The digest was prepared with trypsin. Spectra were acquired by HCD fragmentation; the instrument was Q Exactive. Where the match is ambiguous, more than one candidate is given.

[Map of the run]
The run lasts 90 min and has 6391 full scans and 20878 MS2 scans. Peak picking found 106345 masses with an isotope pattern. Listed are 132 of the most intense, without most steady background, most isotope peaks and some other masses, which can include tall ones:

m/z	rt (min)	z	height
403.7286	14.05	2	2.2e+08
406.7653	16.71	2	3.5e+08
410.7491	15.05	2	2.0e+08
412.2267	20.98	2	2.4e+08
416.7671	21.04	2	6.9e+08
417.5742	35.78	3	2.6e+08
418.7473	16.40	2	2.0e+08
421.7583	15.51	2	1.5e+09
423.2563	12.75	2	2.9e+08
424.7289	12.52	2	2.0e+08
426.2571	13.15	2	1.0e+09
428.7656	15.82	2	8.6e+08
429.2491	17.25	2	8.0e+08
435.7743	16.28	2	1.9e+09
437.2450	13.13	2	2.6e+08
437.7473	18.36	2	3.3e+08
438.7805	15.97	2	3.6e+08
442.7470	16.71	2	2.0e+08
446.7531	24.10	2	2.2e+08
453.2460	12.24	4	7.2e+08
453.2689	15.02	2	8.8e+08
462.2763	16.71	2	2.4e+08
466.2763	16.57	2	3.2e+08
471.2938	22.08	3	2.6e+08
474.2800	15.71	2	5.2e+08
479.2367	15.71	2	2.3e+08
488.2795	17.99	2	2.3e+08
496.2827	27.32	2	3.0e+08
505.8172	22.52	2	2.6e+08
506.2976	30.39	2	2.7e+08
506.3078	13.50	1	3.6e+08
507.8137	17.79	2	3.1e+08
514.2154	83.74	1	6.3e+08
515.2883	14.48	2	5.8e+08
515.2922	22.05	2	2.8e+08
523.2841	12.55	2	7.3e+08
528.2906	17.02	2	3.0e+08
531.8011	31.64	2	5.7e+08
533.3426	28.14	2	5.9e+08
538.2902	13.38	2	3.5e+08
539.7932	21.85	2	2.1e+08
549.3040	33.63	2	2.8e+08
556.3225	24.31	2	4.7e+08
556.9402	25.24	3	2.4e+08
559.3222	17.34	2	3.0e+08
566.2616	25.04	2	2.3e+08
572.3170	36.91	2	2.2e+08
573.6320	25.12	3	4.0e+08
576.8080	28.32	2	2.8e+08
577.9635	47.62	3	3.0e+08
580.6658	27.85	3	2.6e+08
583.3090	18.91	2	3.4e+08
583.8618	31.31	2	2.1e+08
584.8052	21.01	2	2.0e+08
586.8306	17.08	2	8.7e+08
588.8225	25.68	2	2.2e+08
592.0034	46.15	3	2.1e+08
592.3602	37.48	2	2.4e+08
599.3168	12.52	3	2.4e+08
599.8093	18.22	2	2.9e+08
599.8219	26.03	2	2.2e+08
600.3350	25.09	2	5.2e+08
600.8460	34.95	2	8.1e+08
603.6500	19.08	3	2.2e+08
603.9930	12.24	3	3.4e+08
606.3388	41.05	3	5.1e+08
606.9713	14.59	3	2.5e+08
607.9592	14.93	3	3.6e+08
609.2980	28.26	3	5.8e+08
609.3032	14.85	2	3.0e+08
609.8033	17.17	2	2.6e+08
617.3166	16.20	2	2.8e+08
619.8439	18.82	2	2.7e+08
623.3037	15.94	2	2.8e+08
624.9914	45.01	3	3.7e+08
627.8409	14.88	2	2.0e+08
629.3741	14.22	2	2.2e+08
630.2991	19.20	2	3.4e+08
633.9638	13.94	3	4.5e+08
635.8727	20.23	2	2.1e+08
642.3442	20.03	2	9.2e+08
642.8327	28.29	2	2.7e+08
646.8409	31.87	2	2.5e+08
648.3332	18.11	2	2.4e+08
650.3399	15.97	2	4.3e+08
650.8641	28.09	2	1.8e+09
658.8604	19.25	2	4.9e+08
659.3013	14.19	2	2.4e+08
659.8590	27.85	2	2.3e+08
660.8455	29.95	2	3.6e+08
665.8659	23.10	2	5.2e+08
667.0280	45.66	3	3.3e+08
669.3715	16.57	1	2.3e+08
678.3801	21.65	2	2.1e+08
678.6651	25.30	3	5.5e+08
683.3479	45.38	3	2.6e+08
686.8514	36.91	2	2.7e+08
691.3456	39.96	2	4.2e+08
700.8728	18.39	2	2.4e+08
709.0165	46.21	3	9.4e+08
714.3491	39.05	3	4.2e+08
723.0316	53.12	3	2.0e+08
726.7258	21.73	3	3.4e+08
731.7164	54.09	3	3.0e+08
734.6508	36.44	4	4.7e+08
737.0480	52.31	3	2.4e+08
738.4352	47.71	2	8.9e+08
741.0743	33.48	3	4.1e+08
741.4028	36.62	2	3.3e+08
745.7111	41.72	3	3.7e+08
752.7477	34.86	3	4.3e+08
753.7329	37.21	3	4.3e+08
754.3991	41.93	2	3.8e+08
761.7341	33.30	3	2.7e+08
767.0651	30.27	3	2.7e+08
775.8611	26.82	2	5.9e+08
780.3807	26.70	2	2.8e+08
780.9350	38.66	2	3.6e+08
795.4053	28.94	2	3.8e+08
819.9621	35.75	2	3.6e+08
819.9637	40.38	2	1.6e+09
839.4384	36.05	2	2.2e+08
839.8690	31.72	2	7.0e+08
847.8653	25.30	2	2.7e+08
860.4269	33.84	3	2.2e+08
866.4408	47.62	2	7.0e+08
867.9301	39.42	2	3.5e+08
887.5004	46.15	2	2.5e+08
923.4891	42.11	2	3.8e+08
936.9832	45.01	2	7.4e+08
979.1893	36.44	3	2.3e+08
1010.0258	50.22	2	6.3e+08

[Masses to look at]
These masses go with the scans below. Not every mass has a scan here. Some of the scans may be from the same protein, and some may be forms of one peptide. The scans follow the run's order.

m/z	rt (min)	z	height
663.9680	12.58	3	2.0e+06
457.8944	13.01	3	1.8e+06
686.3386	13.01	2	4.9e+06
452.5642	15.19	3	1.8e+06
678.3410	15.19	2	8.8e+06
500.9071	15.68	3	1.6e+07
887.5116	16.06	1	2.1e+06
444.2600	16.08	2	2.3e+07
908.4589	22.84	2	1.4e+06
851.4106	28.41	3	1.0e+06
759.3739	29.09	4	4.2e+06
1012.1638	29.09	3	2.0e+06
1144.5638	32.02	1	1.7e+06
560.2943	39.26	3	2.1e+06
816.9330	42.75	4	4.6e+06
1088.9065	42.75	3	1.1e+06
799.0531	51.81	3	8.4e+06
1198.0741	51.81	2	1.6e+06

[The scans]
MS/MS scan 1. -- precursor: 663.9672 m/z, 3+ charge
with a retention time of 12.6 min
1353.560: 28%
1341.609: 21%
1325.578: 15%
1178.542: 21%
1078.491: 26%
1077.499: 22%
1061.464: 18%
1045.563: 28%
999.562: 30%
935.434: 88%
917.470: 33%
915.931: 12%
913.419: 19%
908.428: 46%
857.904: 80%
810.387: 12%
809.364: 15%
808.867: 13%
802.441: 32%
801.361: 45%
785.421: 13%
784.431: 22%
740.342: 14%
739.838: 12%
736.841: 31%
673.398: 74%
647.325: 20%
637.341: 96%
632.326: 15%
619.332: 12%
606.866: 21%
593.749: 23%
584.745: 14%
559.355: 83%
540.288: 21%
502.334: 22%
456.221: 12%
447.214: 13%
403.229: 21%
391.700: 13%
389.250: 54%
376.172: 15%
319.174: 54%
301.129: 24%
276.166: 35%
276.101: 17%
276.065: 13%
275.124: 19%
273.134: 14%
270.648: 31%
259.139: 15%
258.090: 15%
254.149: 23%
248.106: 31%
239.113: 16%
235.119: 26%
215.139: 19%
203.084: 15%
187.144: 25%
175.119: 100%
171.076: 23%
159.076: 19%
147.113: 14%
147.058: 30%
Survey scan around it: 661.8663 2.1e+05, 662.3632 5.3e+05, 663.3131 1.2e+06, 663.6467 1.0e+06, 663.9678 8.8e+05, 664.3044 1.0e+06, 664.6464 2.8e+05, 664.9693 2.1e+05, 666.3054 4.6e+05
Fragment assignments:
* 175.119 = y_1 +R
* 403.229 = y_3 +ID
* 540.288 = y_4 +H
* 270.648 = y_4²⁺
* 637.341 = y_5 +P
* 319.174 = y_5²⁺
* 736.841 = y_11²⁺
* 801.361 = y_12²⁺ +E
* 857.904 = y_13²⁺ +I
* 908.428 = y_14²⁺ +T
* 276.101 = b_2 +C(pam)T
* 1061.464 = b_8
* 1353.560 = b_10 +YE
* 619.332 = y_5-H2O
* 456.221 = y_7-H2O²⁺
* 258.090 = b_2-H2O
* 147.058 = a_1
* 248.106 = a_2
Leading candidate: C(pam)TIEEREEYEPHIDR
Conf.: 90%
Other candidates: n/a
Source protein: CobW/HypB/UreG nucleotide-binding domain-containing protein (COPRO5265_1089, B5Y9F3, Coprothermobacter proteolyticus)

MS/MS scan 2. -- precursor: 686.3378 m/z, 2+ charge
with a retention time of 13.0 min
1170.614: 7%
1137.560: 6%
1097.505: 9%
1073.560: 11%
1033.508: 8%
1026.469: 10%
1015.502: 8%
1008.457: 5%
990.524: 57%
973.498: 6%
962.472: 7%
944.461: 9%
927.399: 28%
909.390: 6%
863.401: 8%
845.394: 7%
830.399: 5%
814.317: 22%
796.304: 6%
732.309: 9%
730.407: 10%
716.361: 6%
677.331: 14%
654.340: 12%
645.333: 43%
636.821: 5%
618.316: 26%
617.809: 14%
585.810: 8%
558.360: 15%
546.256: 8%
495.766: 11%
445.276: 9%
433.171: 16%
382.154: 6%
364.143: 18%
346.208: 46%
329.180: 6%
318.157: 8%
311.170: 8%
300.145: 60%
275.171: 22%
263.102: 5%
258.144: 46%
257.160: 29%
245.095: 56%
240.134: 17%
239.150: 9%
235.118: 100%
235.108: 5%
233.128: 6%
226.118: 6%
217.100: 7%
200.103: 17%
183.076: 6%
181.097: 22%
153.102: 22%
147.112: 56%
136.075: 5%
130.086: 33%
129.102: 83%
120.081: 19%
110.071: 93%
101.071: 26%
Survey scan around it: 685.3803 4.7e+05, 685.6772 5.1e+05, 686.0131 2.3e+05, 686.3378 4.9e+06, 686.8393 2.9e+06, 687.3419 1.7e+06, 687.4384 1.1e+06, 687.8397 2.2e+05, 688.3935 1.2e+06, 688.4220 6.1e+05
Fragment assignments:
* 147.112 = y_1 +K
* 275.171 = y_2 +Q
* 346.208 = y_3 +A
* 445.276 = y_4 +V
* 558.360 = y_5 +L
* 730.407 = y_7 +GD
* 990.524 = y_9 +PY
* 495.766 = y_9²⁺
* 1137.560 = y_10 +M(ox)
* 617.809 = y_11²⁺ +P
* 235.118 = b_2 +HP
* 382.154 = b_3 +M(ox)
* 814.317 = b_7
* 927.399 = b_8 +L
* 1026.469 = b_9 +V
* 1097.505 = b_10 +A
* 129.102 = y_1-H2O
* 130.086 = y_1-NH3
* 257.160 = y_2-H2O
* 258.144 = y_2-NH3
* 329.180 = y_3-NH3
* 973.498 = y_9-NH3
* 1073.560 = y_10-CH4SO
* 1170.614 = y_11-CH4SO
* 585.810 = y_11-CH4SO²⁺
* 318.157 = b_3-CH4SO
* 364.143 = b_3-H2O
* 796.304 = b_7-H2O
* 863.401 = b_8-CH4SO
* 909.390 = b_8-H2O
* 962.472 = b_9-CH4SO
* 1008.457 = b_9-H2O
* 1033.508 = b_10-CH4SO
* 654.340 = p-CH4SO²⁺
* 677.331 = p-H2O²⁺
* 200.103 = AQ internal
* 217.100 = PM(ox)-CO internal
* 245.095 = PM(ox) internal
* 433.171 = PYGD internal
* 546.256 = PYGDL internal
* 101.071 = imm Q
* 110.071 = imm H
* 136.075 = imm Y
Leading candidate: HPM(ox)PYGDLVAQK
Conf.: 99%
Other candidates: n/a
Source protein: CobW/HypB/UreG nucleotide-binding domain-containing protein (COPRO5265_1089, B5Y9F3, Coprothermobacter proteolyticus)

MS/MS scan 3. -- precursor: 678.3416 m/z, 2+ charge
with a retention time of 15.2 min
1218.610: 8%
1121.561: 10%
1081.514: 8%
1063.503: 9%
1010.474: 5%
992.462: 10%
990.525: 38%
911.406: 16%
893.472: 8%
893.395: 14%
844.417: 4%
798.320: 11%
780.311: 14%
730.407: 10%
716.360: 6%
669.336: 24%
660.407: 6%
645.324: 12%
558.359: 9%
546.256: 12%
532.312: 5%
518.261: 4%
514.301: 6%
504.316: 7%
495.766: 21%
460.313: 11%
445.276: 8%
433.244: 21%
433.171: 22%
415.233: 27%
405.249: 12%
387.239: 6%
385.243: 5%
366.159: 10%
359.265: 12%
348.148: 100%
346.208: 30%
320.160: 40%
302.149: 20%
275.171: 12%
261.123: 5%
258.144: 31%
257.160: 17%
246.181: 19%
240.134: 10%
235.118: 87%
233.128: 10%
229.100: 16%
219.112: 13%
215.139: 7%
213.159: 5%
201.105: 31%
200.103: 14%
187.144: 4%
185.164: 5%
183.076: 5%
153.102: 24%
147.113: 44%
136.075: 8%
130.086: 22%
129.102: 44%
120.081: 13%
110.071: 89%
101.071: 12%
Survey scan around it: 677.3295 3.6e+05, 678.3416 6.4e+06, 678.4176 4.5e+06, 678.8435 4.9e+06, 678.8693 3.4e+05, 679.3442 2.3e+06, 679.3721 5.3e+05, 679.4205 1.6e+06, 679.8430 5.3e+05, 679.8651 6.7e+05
Relative to scan 2, this peptide measures about 15.99 Da lighter. Shared peaks include scan 2's y_1, y_2, y_3, y_4, y_5, y_7, y_9 and y_9²⁺. Shifted by that mass: scan 2's b_3 to 366.159, b_7 to 798.320, b_8 to 911.406, b_9 to 1010.474, b_10 to 1081.514.
Fragment assignments:
* 147.113 = y_1 +K
* 275.171 = y_2 +Q
* 346.208 = y_3 +A
* 445.276 = y_4 +V
* 558.359 = y_5 +L
* 730.407 = y_7 +GD
* 893.472 = y_8 +Y
* 990.525 = y_9 +P
* 495.766 = y_9²⁺
* 1121.561 = y_10 +M
* 1218.610 = y_11 +P
* 235.118 = b_2 +HP
* 366.159 = b_3 +M
* 798.320 = b_7
* 911.406 = b_8 +L
* 1010.474 = b_9 +V
* 1081.514 = b_10 +A
* 129.102 = y_1-H2O
* 130.086 = y_1-NH3
* 257.160 = y_2-H2O
* 258.144 = y_2-NH3
* 348.148 = b_3-H2O
* 780.311 = b_7-H2O
* 893.395 = b_8-H2O
* 992.462 = b_9-H2O
* 1063.503 = b_10-H2O
* 669.336 = p-H2O²⁺
* 185.164 = LV-CO internal
* 200.103 = AQ internal
* 201.105 = PM-CO internal
* 213.159 = LV internal
* 229.100 = PM internal
* 233.128 = PY-CO internal
* 261.123 = PY internal
* 433.171 = PYGD internal
* 546.256 = PYGDL internal
* 645.324 = PYGDLV internal
* 101.071 = imm Q
* 110.071 = imm H
* 136.075 = imm Y
Leading candidate: HPMPYGDLVAQK
Conf.: 99%
Other candidates: n/a
Source protein: CobW/HypB/UreG nucleotide-binding domain-containing protein (COPRO5265_1089, B5Y9F3, Coprothermobacter proteolyticus)

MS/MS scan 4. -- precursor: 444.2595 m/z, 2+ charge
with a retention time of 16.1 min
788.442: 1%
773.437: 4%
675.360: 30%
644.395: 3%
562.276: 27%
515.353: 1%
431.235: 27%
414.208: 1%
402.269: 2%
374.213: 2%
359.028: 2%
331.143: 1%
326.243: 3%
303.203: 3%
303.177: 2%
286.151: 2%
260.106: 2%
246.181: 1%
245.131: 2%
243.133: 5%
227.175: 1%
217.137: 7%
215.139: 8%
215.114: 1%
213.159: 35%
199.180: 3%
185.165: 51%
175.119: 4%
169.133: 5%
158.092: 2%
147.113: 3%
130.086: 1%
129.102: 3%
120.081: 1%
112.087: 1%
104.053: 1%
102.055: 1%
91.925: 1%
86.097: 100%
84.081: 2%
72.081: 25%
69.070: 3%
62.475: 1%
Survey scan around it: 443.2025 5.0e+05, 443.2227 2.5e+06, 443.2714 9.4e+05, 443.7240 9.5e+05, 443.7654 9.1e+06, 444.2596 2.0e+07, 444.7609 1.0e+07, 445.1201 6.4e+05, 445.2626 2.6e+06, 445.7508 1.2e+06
Fragment assignments:
* 175.119 = y_1 +R
* 303.177 = y_3 +AG
* 374.213 = y_4 +A
* 431.235 = y_5 +G
* 562.276 = y_6 +M
* 675.360 = y_7 +I
* 788.442 = y_8 +I
* 213.159 = b_2 +VI
* 326.243 = b_3 +I
* 158.092 = y_1-NH3
* 215.114 = y_2-NH3
* 286.151 = y_3-NH3
* 414.208 = y_5-NH3
* 185.165 = a_2
* 199.180 = II-CO internal
* 217.137 = IM-CO internal
* 227.175 = II internal
* 245.131 = IM internal
* 260.106 = MGA internal
* 331.143 = MGAA internal
* 72.081 = imm V
* 86.097 = imm L/I
* 104.053 = imm M
* 112.087 = imm R-NH3
Leading candidate: VIIMGAAGR
Conf.: 99%
Other candidates: n/a
Source protein: CobW/HypB/UreG nucleotide-binding domain-containing protein (COPRO5265_1089, B5Y9F3, Coprothermobacter proteolyticus)

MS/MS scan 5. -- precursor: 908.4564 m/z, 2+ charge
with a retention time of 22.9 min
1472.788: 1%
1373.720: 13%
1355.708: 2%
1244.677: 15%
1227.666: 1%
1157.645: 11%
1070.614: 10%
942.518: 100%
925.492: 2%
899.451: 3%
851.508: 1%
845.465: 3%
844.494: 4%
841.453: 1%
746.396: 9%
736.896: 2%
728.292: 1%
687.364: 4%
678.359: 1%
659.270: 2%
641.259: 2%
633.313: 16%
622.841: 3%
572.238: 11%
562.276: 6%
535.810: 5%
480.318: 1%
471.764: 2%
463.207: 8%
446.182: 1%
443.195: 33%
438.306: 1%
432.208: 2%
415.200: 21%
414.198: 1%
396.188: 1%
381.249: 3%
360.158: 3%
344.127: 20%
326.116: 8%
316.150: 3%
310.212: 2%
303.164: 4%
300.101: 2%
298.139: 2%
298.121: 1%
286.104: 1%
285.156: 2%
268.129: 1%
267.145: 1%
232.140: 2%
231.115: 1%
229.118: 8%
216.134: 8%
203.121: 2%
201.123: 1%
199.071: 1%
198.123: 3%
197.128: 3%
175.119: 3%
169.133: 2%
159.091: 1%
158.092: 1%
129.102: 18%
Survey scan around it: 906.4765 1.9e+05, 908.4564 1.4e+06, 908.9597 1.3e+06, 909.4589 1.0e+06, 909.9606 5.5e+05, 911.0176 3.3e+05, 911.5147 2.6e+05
Fragment assignments:
* 175.119 = y_1 +R
* 232.140 = y_2 +G
* 463.207 = y_4 +C(cam)A
* 562.276 = y_5 +V
* 633.313 = y_6 +A
* 746.396 = y_7 +I
* 845.465 = y_8 +V
* 942.518 = y_9 +P
* 471.764 = y_9²⁺
* 1070.614 = y_10 +K
* 535.810 = y_10²⁺
* 1157.645 = y_11 +S
* 1244.677 = y_12 +S
* 622.841 = y_12²⁺
* 1373.720 = y_13 +E
* 687.364 = y_13²⁺
* 1472.788 = y_14 +V
* 736.896 = y_14²⁺
* 344.127 = b_3 +(pyro)-QTM
* 443.195 = b_4 +V
* 572.238 = b_5 +E
* 659.270 = b_6 +S
* 158.092 = y_1-NH3
* 446.182 = y_4-NH3
* 925.492 = y_9-NH3
* 1355.708 = y_13-H2O
* 678.359 = y_13-H2O²⁺
* 326.116 = b_3-H2O
* 641.259 = b_6-H2O
* 728.292 = b_7-H2O
* 415.200 = a_4
* 899.451 = p-H2O²⁺
* 169.133 = PV-CO internal
* 197.128 = PV internal
* 198.123 = SK-H2O internal
* 201.123 = VE-CO internal
* 203.121 = MV-CO internal
* 216.134 = SK internal
* 229.118 = VE internal
* 231.115 = MV internal
* 285.156 = SSK-H2O internal
* 298.139 = VES-H2O internal
* 303.164 = SSK internal
* 310.212 = PVI internal
* 316.150 = VES internal
* 360.158 = MVE internal
* 381.249 = PVIA internal
* 432.208 = ESSK internal
* 438.306 = KPVI internal
* 480.318 = PVIAV internal
Leading candidate: (pyro)-QTMVESSKPVIAVC(cam)AGR
Conf.: 99%
Other candidates: n/a
Source protein: CobW/HypB/UreG nucleotide-binding domain-containing protein (COPRO5265_1089, B5Y9F3, Coprothermobacter proteolyticus)

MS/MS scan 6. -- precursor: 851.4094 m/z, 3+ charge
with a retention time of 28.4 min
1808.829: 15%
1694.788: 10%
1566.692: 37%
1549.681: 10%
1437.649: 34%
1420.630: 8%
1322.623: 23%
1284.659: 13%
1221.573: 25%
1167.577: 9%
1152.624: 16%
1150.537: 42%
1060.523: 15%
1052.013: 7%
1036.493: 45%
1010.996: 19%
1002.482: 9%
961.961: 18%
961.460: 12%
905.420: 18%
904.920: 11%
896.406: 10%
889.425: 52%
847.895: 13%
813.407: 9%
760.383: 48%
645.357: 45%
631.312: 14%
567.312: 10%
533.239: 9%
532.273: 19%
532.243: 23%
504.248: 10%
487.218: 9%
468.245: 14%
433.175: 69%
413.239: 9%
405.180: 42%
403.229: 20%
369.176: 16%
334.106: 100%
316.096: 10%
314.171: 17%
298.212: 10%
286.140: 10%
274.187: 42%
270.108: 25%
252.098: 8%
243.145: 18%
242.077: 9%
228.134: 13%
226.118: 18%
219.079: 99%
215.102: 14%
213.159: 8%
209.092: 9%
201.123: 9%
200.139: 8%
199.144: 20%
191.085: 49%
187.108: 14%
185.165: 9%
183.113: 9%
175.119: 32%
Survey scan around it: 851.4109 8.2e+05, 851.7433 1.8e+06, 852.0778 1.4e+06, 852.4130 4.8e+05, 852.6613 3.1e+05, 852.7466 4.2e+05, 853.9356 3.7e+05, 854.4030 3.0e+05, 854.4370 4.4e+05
Fragment assignments:
* 175.119 = y_1 +R
* 274.187 = y_2 +V
* 403.229 = y_3 +E
* 532.273 = y_4 +E
* 645.357 = y_5 +I
* 760.383 = y_6 +D
* 889.425 = y_7 +E
* 1036.493 = y_8 +F
* 1150.537 = y_9 +N
* 1221.573 = y_10 +A
* 1322.623 = y_11 +T
* 1437.649 = y_12 +D
* 1566.692 = y_13 +E
* 1694.788 = y_14 +K
* 847.895 = y_14²⁺
* 1808.829 = y_15 +N
* 904.920 = y_15²⁺
* 961.460 = y_16²⁺ +I
* 1060.523 = y_18²⁺ +VV
* 1167.577 = y_20²⁺ +DV
* 219.079 = b_2 +M(ox)A
* 334.106 = b_3 +D
* 433.175 = b_4 +V
* 532.243 = b_5 +V
* 631.312 = b_6 +V
* 1420.630 = y_12-NH3
* 896.406 = y_15-NH3²⁺
* 1052.013 = y_18-NH3²⁺
* 270.108 = b_3-CH4SO
* 316.096 = b_3-H2O
* 369.176 = b_4-CH4SO
* 468.245 = b_5-CH4SO
* 567.312 = b_6-CH4SO
* 191.085 = a_2
* 405.180 = a_4
* 504.248 = a_5
* 185.165 = VI-CO internal
* 187.108 = DV-CO internal
* 199.144 = VV internal
* 200.139 = IN-CO internal
* 213.159 = VI internal
* 215.102 = DV internal
* 228.134 = IN internal
* 243.145 = NK internal
* 286.140 = ADV internal
* 298.212 = VVV internal
* 314.171 = DVV internal
* 413.239 = DVVV internal
* 487.218 = NKED internal
* 905.420 = y_15²⁺ M+1
* 961.961 = y_16²⁺ M+1
Leading candidate: M(ox)ADVVVINKEDTANFEDIEEVR
Conf.: 99%
Other candidates: n/a
Source protein: CobW/HypB/UreG nucleotide-binding domain-containing protein (COPRO5265_1089, B5Y9F3, Coprothermobacter proteolyticus)

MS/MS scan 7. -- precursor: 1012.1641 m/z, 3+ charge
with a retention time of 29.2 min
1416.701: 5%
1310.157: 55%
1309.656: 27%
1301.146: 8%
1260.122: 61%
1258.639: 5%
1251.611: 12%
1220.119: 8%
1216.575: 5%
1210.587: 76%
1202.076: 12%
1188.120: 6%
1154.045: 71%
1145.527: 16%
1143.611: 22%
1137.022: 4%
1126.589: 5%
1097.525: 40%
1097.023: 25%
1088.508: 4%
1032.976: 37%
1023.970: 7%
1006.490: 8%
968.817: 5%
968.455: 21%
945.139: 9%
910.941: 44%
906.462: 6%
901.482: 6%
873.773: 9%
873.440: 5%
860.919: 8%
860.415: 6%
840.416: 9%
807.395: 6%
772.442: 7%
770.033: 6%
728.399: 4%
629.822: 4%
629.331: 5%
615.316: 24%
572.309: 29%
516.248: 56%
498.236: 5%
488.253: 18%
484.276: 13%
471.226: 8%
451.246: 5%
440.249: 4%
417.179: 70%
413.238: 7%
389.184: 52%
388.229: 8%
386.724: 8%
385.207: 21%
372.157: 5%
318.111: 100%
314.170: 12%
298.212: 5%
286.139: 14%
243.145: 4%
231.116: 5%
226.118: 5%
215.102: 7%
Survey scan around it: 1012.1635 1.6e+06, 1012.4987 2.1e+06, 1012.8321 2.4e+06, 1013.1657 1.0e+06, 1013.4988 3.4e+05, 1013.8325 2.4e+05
Fragment assignments:
* 388.229 = y_3 +NVR
* 772.442 = y_6 +VRE
* 386.724 = y_6²⁺
* 901.482 = y_7 +E
* 451.246 = y_7²⁺
* 1143.611 = y_9 +IE
* 572.309 = y_9²⁺
* 1258.639 = y_10 +D
* 629.822 = y_10²⁺
* 860.415 = y_14²⁺
* 910.941 = y_15²⁺ +T
* 968.455 = y_16²⁺ +D
* 1032.976 = y_17²⁺ +E
* 1097.023 = y_18²⁺ +K
* 1154.045 = y_19²⁺ +N
* 1210.587 = y_20²⁺ +I
* 1260.122 = y_21²⁺ +V
* 1309.656 = y_22²⁺ +V
* 906.462 = y_23³⁺ +V
* 1416.701 = y_24²⁺ +D
* 318.111 = b_3 +MAD
* 417.179 = b_4 +V
* 516.248 = b_5 +V
* 615.316 = b_6 +V
* 728.399 = b_7 +I
* 1126.589 = y_9-NH3
* 1023.970 = y_17-H2O²⁺
* 1088.508 = y_18-NH3²⁺
* 1145.527 = y_19-NH3²⁺
* 1202.076 = y_20-NH3²⁺
* 1251.611 = y_21-NH3²⁺
* 1301.146 = y_22-NH3²⁺
* 498.236 = b_5-H2O
* 389.184 = a_4
* 488.253 = a_5
* 1006.490 = p-NH3³⁺
* 215.102 = DV internal
* 243.145 = NK internal
* 286.139 = ADV internal
* 298.212 = VVV internal
* 314.170 = DVV internal
* 385.207 = ADVV internal
* 413.238 = DVVV internal
* 860.919 = y_14²⁺ M+1
* 1097.525 = y_18²⁺ M+1
* 1310.157 = y_22²⁺ M+1
Leading candidate: MADVVVINKEDTANFEDIEEVRENVR
Conf.: 99%
Other candidates: n/a
Source protein: CobW/HypB/UreG nucleotide-binding domain-containing protein (COPRO5265_1089, B5Y9F3, Coprothermobacter proteolyticus)

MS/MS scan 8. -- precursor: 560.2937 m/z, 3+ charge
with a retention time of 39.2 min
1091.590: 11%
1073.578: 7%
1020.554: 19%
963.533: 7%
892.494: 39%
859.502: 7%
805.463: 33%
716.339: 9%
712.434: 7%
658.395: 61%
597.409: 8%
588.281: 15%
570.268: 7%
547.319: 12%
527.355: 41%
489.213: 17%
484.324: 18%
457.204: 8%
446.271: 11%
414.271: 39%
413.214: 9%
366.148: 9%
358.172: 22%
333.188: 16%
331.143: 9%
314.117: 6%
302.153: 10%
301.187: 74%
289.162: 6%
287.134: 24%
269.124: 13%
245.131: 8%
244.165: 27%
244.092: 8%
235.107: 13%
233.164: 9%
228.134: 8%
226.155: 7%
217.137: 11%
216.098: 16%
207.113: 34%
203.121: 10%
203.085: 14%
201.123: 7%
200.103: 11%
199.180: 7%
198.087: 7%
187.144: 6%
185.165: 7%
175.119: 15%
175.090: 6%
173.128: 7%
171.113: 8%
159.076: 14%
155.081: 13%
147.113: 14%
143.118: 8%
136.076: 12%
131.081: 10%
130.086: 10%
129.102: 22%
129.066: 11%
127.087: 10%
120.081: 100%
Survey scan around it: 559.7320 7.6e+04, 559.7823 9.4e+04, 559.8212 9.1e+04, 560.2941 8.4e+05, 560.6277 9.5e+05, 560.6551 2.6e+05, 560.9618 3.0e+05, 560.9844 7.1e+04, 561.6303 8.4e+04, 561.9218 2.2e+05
Fragment assignments:
* 147.113 = y_1 +K
* 244.165 = y_2 +P
* 301.187 = y_3 +G
* 414.271 = y_4 +L
* 527.355 = y_5 +L
* 658.395 = y_6 +M
* 805.463 = y_7 +F
* 892.494 = y_8 +S
* 963.533 = y_9 +A
* 1020.554 = y_10 +G
* 1091.590 = y_11 +A
* 159.076 = b_2 +AS
* 287.134 = b_3 +Q
* 358.172 = b_4 +A
* 489.213 = b_5 +M
* 588.281 = b_6 +V
* 716.339 = b_8 +AG
* 129.102 = y_1-H2O
* 130.086 = y_1-NH3
* 226.155 = y_2-H2O
* 1073.578 = y_11-H2O
* 269.124 = b_3-H2O
* 570.268 = b_6-H2O
* 131.081 = a_2
* 127.087 = GP-CO internal
* 129.066 = AG internal
* 143.118 = VA-CO internal
* 155.081 = GP internal
* 171.113 = VA internal
* 175.090 = AM-CO internal
* 198.087 = SQ-H2O internal
* 200.103 = QA internal
* 203.085 = AM internal
* 207.113 = SF-CO internal
* 216.098 = SQ internal
* 217.137 = ML-CO internal
* 228.134 = VAG internal
* 235.107 = SF internal
* 245.131 = ML internal
* 302.153 = AMV internal
* 331.143 = QAM internal
* 366.148 = SFM internal
* 120.081 = imm F
Leading candidate: ASQAMVAGASFMLLGPK
Conf.: 99%
Other candidates: n/a
Source protein: CobW/HypB/UreG nucleotide-binding domain-containing protein (COPRO5265_1089, B5Y9F3, Coprothermobacter proteolyticus)

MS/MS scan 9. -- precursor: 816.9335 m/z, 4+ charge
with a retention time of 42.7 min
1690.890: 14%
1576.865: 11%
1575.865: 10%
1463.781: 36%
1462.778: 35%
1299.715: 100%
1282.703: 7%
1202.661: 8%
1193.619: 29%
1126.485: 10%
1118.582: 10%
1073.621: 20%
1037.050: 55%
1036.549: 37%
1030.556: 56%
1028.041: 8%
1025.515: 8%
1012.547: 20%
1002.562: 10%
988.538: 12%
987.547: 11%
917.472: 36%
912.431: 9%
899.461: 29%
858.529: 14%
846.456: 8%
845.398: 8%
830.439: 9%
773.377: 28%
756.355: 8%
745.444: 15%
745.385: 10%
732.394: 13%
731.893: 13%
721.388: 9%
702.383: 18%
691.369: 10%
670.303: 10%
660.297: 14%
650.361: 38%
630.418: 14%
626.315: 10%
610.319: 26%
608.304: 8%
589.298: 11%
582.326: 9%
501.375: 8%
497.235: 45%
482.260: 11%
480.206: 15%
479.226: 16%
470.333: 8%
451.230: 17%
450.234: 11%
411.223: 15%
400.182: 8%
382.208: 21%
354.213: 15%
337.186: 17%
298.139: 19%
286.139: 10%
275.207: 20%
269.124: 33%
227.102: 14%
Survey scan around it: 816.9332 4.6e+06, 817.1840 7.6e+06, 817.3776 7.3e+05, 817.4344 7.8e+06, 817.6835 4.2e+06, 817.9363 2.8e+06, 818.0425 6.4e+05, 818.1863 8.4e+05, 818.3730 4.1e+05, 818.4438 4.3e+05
Fragment assignments:
* 275.207 = y_2 +KK
* 501.375 = y_4 +LI
* 630.418 = y_5 +E
* 745.444 = y_6 +D
* 858.529 = y_7 +L
* 1073.621 = y_9 +SQ
* 1202.661 = y_10 +E
* 1299.715 = y_11 +P
* 650.361 = y_11²⁺
* 1462.778 = y_12 +Y
* 731.893 = y_12²⁺
* 1575.865 = y_13 +I
* 1690.890 = y_14 +D
* 1036.549 = y_18²⁺
* 691.369 = y_18³⁺
* 589.298 = b_5
* 702.383 = b_6 +L
* 830.439 = b_8 +AG
* 917.472 = b_9 +S
* 1030.556 = b_10 +L
* 1193.619 = b_11 +Y
* 1028.041 = y_18-NH3²⁺
* 899.461 = b_9-H2O
* 450.234 = b_9-H2O²⁺
* 1012.547 = b_10-H2O
* 1002.562 = a_10
* 227.102 = PE internal
* 269.124 = PNG internal
* 286.139 = GID internal
* 298.139 = PAE internal
* 382.208 = PNGI internal
* 400.182 = NGID internal
* 411.223 = PAEL internal
* 482.260 = PAELA internal
* 497.235 = PNGID internal
* 610.319 = PNGIDI internal
* 670.303 = PESQLD internal
* 732.394 = y_12²⁺ M+1
* 1037.050 = y_18²⁺ M+1
* 1463.781 = y_12 M+1
* 1576.865 = y_13 M+1
Leading candidate: KYPAELAGSLYPNGIDIYPESQLDELIKK
Conf.: 99%
Other candidates: n/a
Source protein: CobW/HypB/UreG nucleotide-binding domain-containing protein (COPRO5265_1089, B5Y9F3, Coprothermobacter proteolyticus)

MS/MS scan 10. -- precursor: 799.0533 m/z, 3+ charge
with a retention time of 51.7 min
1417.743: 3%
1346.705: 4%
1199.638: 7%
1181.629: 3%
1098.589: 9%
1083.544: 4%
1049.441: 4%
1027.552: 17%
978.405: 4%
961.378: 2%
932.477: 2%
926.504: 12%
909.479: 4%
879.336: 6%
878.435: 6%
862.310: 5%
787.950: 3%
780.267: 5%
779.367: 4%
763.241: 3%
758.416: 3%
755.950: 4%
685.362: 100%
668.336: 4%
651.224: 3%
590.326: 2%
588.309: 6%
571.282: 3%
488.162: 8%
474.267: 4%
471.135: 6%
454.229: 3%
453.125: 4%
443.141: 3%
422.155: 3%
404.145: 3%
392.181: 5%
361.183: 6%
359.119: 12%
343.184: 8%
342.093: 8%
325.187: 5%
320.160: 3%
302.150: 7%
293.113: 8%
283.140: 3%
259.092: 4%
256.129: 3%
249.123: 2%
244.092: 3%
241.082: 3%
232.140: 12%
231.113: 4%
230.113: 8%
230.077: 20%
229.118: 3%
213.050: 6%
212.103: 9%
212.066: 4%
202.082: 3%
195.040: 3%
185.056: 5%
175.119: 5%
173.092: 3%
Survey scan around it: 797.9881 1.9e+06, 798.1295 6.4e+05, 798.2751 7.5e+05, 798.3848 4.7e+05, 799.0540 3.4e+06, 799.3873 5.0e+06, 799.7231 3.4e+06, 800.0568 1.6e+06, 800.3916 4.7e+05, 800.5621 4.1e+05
Fragment assignments:
* 175.119 = y_1 +R
* 232.140 = y_2 +G
* 361.183 = y_3 +E
* 474.267 = y_4 +I
* 588.309 = y_5 +N
* 685.362 = y_6 +P
* 343.184 = y_6²⁺
* 926.504 = y_8 +QI
* 1027.552 = y_9 +T
* 1098.589 = y_10 +A
* 1199.638 = y_11 +T
* 1346.705 = y_12 +F
* 1417.743 = y_13 +A
* 1083.544 = y_19²⁺
* 230.077 = b_2 +DN
* 359.119 = b_3 +E
* 488.162 = b_4 +E
* 651.224 = b_5 +Y
* 780.267 = b_6 +E
* 879.336 = b_7 +V
* 978.405 = b_8 +V
* 1049.441 = b_9 +A
* 571.282 = y_5-NH3
* 668.336 = y_6-NH3
* 909.479 = y_8-NH3
* 1181.629 = y_11-H2O
* 212.066 = b_2-H2O
* 213.050 = b_2-NH3
* 342.093 = b_3-NH3
* 471.135 = b_4-NH3
* 763.241 = b_6-NH3
* 862.310 = b_7-NH3
* 961.378 = b_8-NH3
* 202.082 = a_2
* 173.092 = TA internal
* 212.103 = PN internal
* 229.118 = EV internal
* 230.113 = TQ internal
* 231.113 = FT-H2O internal
* 241.082 = EE-H2O internal
* 244.092 = NE internal
* 249.123 = FT internal
* 259.092 = EE internal
* 293.113 = EY internal
* 302.150 = AFT-H2O internal
* 320.160 = AFT internal
* 325.187 = IPN internal
* 392.181 = YEV internal
* 404.145 = EEY-H2O internal
* 422.155 = EEY internal
* 454.229 = PNIE internal
Leading candidate: DNEEYEVVAFTATQIPNIEGR
Conf.: 99%
Other candidates: n/a
Source protein: CobW/HypB/UreG nucleotide-binding domain-containing protein (COPRO5265_1089, B5Y9F3, Coprothermobacter proteolyticus)

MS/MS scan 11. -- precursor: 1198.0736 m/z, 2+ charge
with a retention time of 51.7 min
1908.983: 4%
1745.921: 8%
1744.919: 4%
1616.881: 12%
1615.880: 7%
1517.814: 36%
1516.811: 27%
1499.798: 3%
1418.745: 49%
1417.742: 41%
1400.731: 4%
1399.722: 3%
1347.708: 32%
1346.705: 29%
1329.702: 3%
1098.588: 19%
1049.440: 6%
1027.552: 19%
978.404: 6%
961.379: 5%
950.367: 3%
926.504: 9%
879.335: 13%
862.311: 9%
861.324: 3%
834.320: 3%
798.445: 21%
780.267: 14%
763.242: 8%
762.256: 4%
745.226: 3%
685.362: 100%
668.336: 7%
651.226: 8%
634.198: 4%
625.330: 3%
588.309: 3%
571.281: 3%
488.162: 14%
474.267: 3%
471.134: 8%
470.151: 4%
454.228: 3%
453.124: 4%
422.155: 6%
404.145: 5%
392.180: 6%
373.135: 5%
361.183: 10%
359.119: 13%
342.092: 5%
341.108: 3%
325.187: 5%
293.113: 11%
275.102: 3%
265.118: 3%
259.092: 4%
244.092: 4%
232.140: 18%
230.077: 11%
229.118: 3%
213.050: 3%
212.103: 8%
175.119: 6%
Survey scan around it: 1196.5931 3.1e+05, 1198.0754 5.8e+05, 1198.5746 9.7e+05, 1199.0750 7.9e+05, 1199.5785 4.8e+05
The same neutral mass as scan 10, at another charge and at about the same time. Shared peaks include that scan's y_4, y_5, y_6, y_8, y_9, y_10, y_12 and y_13.
Fragment assignments:
* 175.119 = y_1 +R
* 232.140 = y_2 +G
* 361.183 = y_3 +E
* 474.267 = y_4 +I
* 588.309 = y_5 +N
* 685.362 = y_6 +P
* 798.445 = y_7 +I
* 926.504 = y_8 +Q
* 1027.552 = y_9 +T
* 1098.588 = y_10 +A
* 1346.705 = y_12 +FT
* 1417.742 = y_13 +A
* 1516.811 = y_14 +V
* 1615.880 = y_15 +V
* 1744.919 = y_16 +E
* 230.077 = b_2 +DN
* 359.119 = b_3 +E
* 488.162 = b_4 +E
* 651.226 = b_5 +Y
* 780.267 = b_6 +E
* 879.335 = b_7 +V
* 978.404 = b_8 +V
* 1049.440 = b_9 +A
* 571.281 = y_5-NH3
* 668.336 = y_6-NH3
* 1399.722 = y_13-H2O
* 213.050 = b_2-NH3
* 341.108 = b_3-H2O
* 342.092 = b_3-NH3
* 470.151 = b_4-H2O
* 471.134 = b_4-NH3
* 634.198 = b_5-NH3
* 762.256 = b_6-H2O
* 763.242 = b_6-NH3
* 861.324 = b_7-H2O
* 862.311 = b_7-NH3
* 961.379 = b_8-NH3
* 212.103 = PN internal
* 229.118 = EV internal
* 244.092 = NE internal
* 259.092 = EE internal
* 265.118 = EY-CO internal
* 275.102 = EY-H2O internal
* 293.113 = EY internal
* 325.187 = IPN internal
* 373.135 = NEE internal
* 392.180 = YEV internal
* 404.145 = EEY-H2O internal
* 422.155 = EEY internal
* 454.228 = PNIE internal
* 1347.708 = y_12 M+1
* 1400.731 = y_13-H2O M+1
* 1418.745 = y_13 M+1
* 1517.814 = y_14 M+1
* 1616.881 = y_15 M+1
* 1745.921 = y_16 M+1
Leading candidate: DNEEYEVVAFTATQIPNIEGR
Conf.: 99%
Other candidates: n/a
Source protein: CobW/HypB/UreG nucleotide-binding domain-containing protein (COPRO5265_1089, B5Y9F3, Coprothermobacter proteolyticus)

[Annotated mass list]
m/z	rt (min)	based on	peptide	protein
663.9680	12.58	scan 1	C(pam)TIEEREEYEPHIDR	CobW/HypB/UreG nucleotide-binding domain-containing protein (B5Y9F3)
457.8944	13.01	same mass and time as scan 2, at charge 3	HPM(ox)PYGDLVAQK	CobW/HypB/UreG nucleotide-binding domain-containing protein (B5Y9F3)
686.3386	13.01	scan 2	HPM(ox)PYGDLVAQK	CobW/HypB/UreG nucleotide-binding domain-containing protein (B5Y9F3)
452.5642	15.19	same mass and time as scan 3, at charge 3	HPMPYGDLVAQK	CobW/HypB/UreG nucleotide-binding domain-containing protein (B5Y9F3)
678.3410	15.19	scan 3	HPMPYGDLVAQK	CobW/HypB/UreG nucleotide-binding domain-containing protein (B5Y9F3)
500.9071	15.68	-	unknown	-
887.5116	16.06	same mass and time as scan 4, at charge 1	VIIMGAAGR	CobW/HypB/UreG nucleotide-binding domain-containing protein (B5Y9F3)
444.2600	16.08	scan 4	VIIMGAAGR	CobW/HypB/UreG nucleotide-binding domain-containing protein (B5Y9F3)
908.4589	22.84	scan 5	(pyro)-QTMVESSKPVIAVC(cam)AGR	CobW/HypB/UreG nucleotide-binding domain-containing protein (B5Y9F3)
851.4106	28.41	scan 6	M(ox)ADVVVINKEDTANFEDIEEVR	CobW/HypB/UreG nucleotide-binding domain-containing protein (B5Y9F3)
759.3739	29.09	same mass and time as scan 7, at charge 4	MADVVVINKEDTANFEDIEEVRENVR	CobW/HypB/UreG nucleotide-binding domain-containing protein (B5Y9F3)
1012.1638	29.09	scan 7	MADVVVINKEDTANFEDIEEVRENVR	CobW/HypB/UreG nucleotide-binding domain-containing protein (B5Y9F3)
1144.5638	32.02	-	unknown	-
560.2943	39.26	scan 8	ASQAMVAGASFMLLGPK	CobW/HypB/UreG nucleotide-binding domain-containing protein (B5Y9F3)
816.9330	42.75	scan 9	KYPAELAGSLYPNGIDIYPESQLDELIKK	CobW/HypB/UreG nucleotide-binding domain-containing protein (B5Y9F3)
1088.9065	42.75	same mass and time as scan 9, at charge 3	KYPAELAGSLYPNGIDIYPESQLDELIKK	CobW/HypB/UreG nucleotide-binding domain-containing protein (B5Y9F3)
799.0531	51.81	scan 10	DNEEYEVVAFTATQIPNIEGR	CobW/HypB/UreG nucleotide-binding domain-containing protein (B5Y9F3)
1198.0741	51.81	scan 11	DNEEYEVVAFTATQIPNIEGR	CobW/HypB/UreG nucleotide-binding domain-containing protein (B5Y9F3)

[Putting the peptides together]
- Scans 1, 2, 3, 4, 5, 6, 7, 8, 9, 10 and 11: 9 peptides of CobW/HypB/UreG nucleotide-binding domain-containing protein (COPRO5265_1089, B5Y9F3, Coprothermobacter proteolyticus). These scans cover residues 5-13, 24-73, 95-128, 156-167, 182-196 and 261-286 of its 438 residues.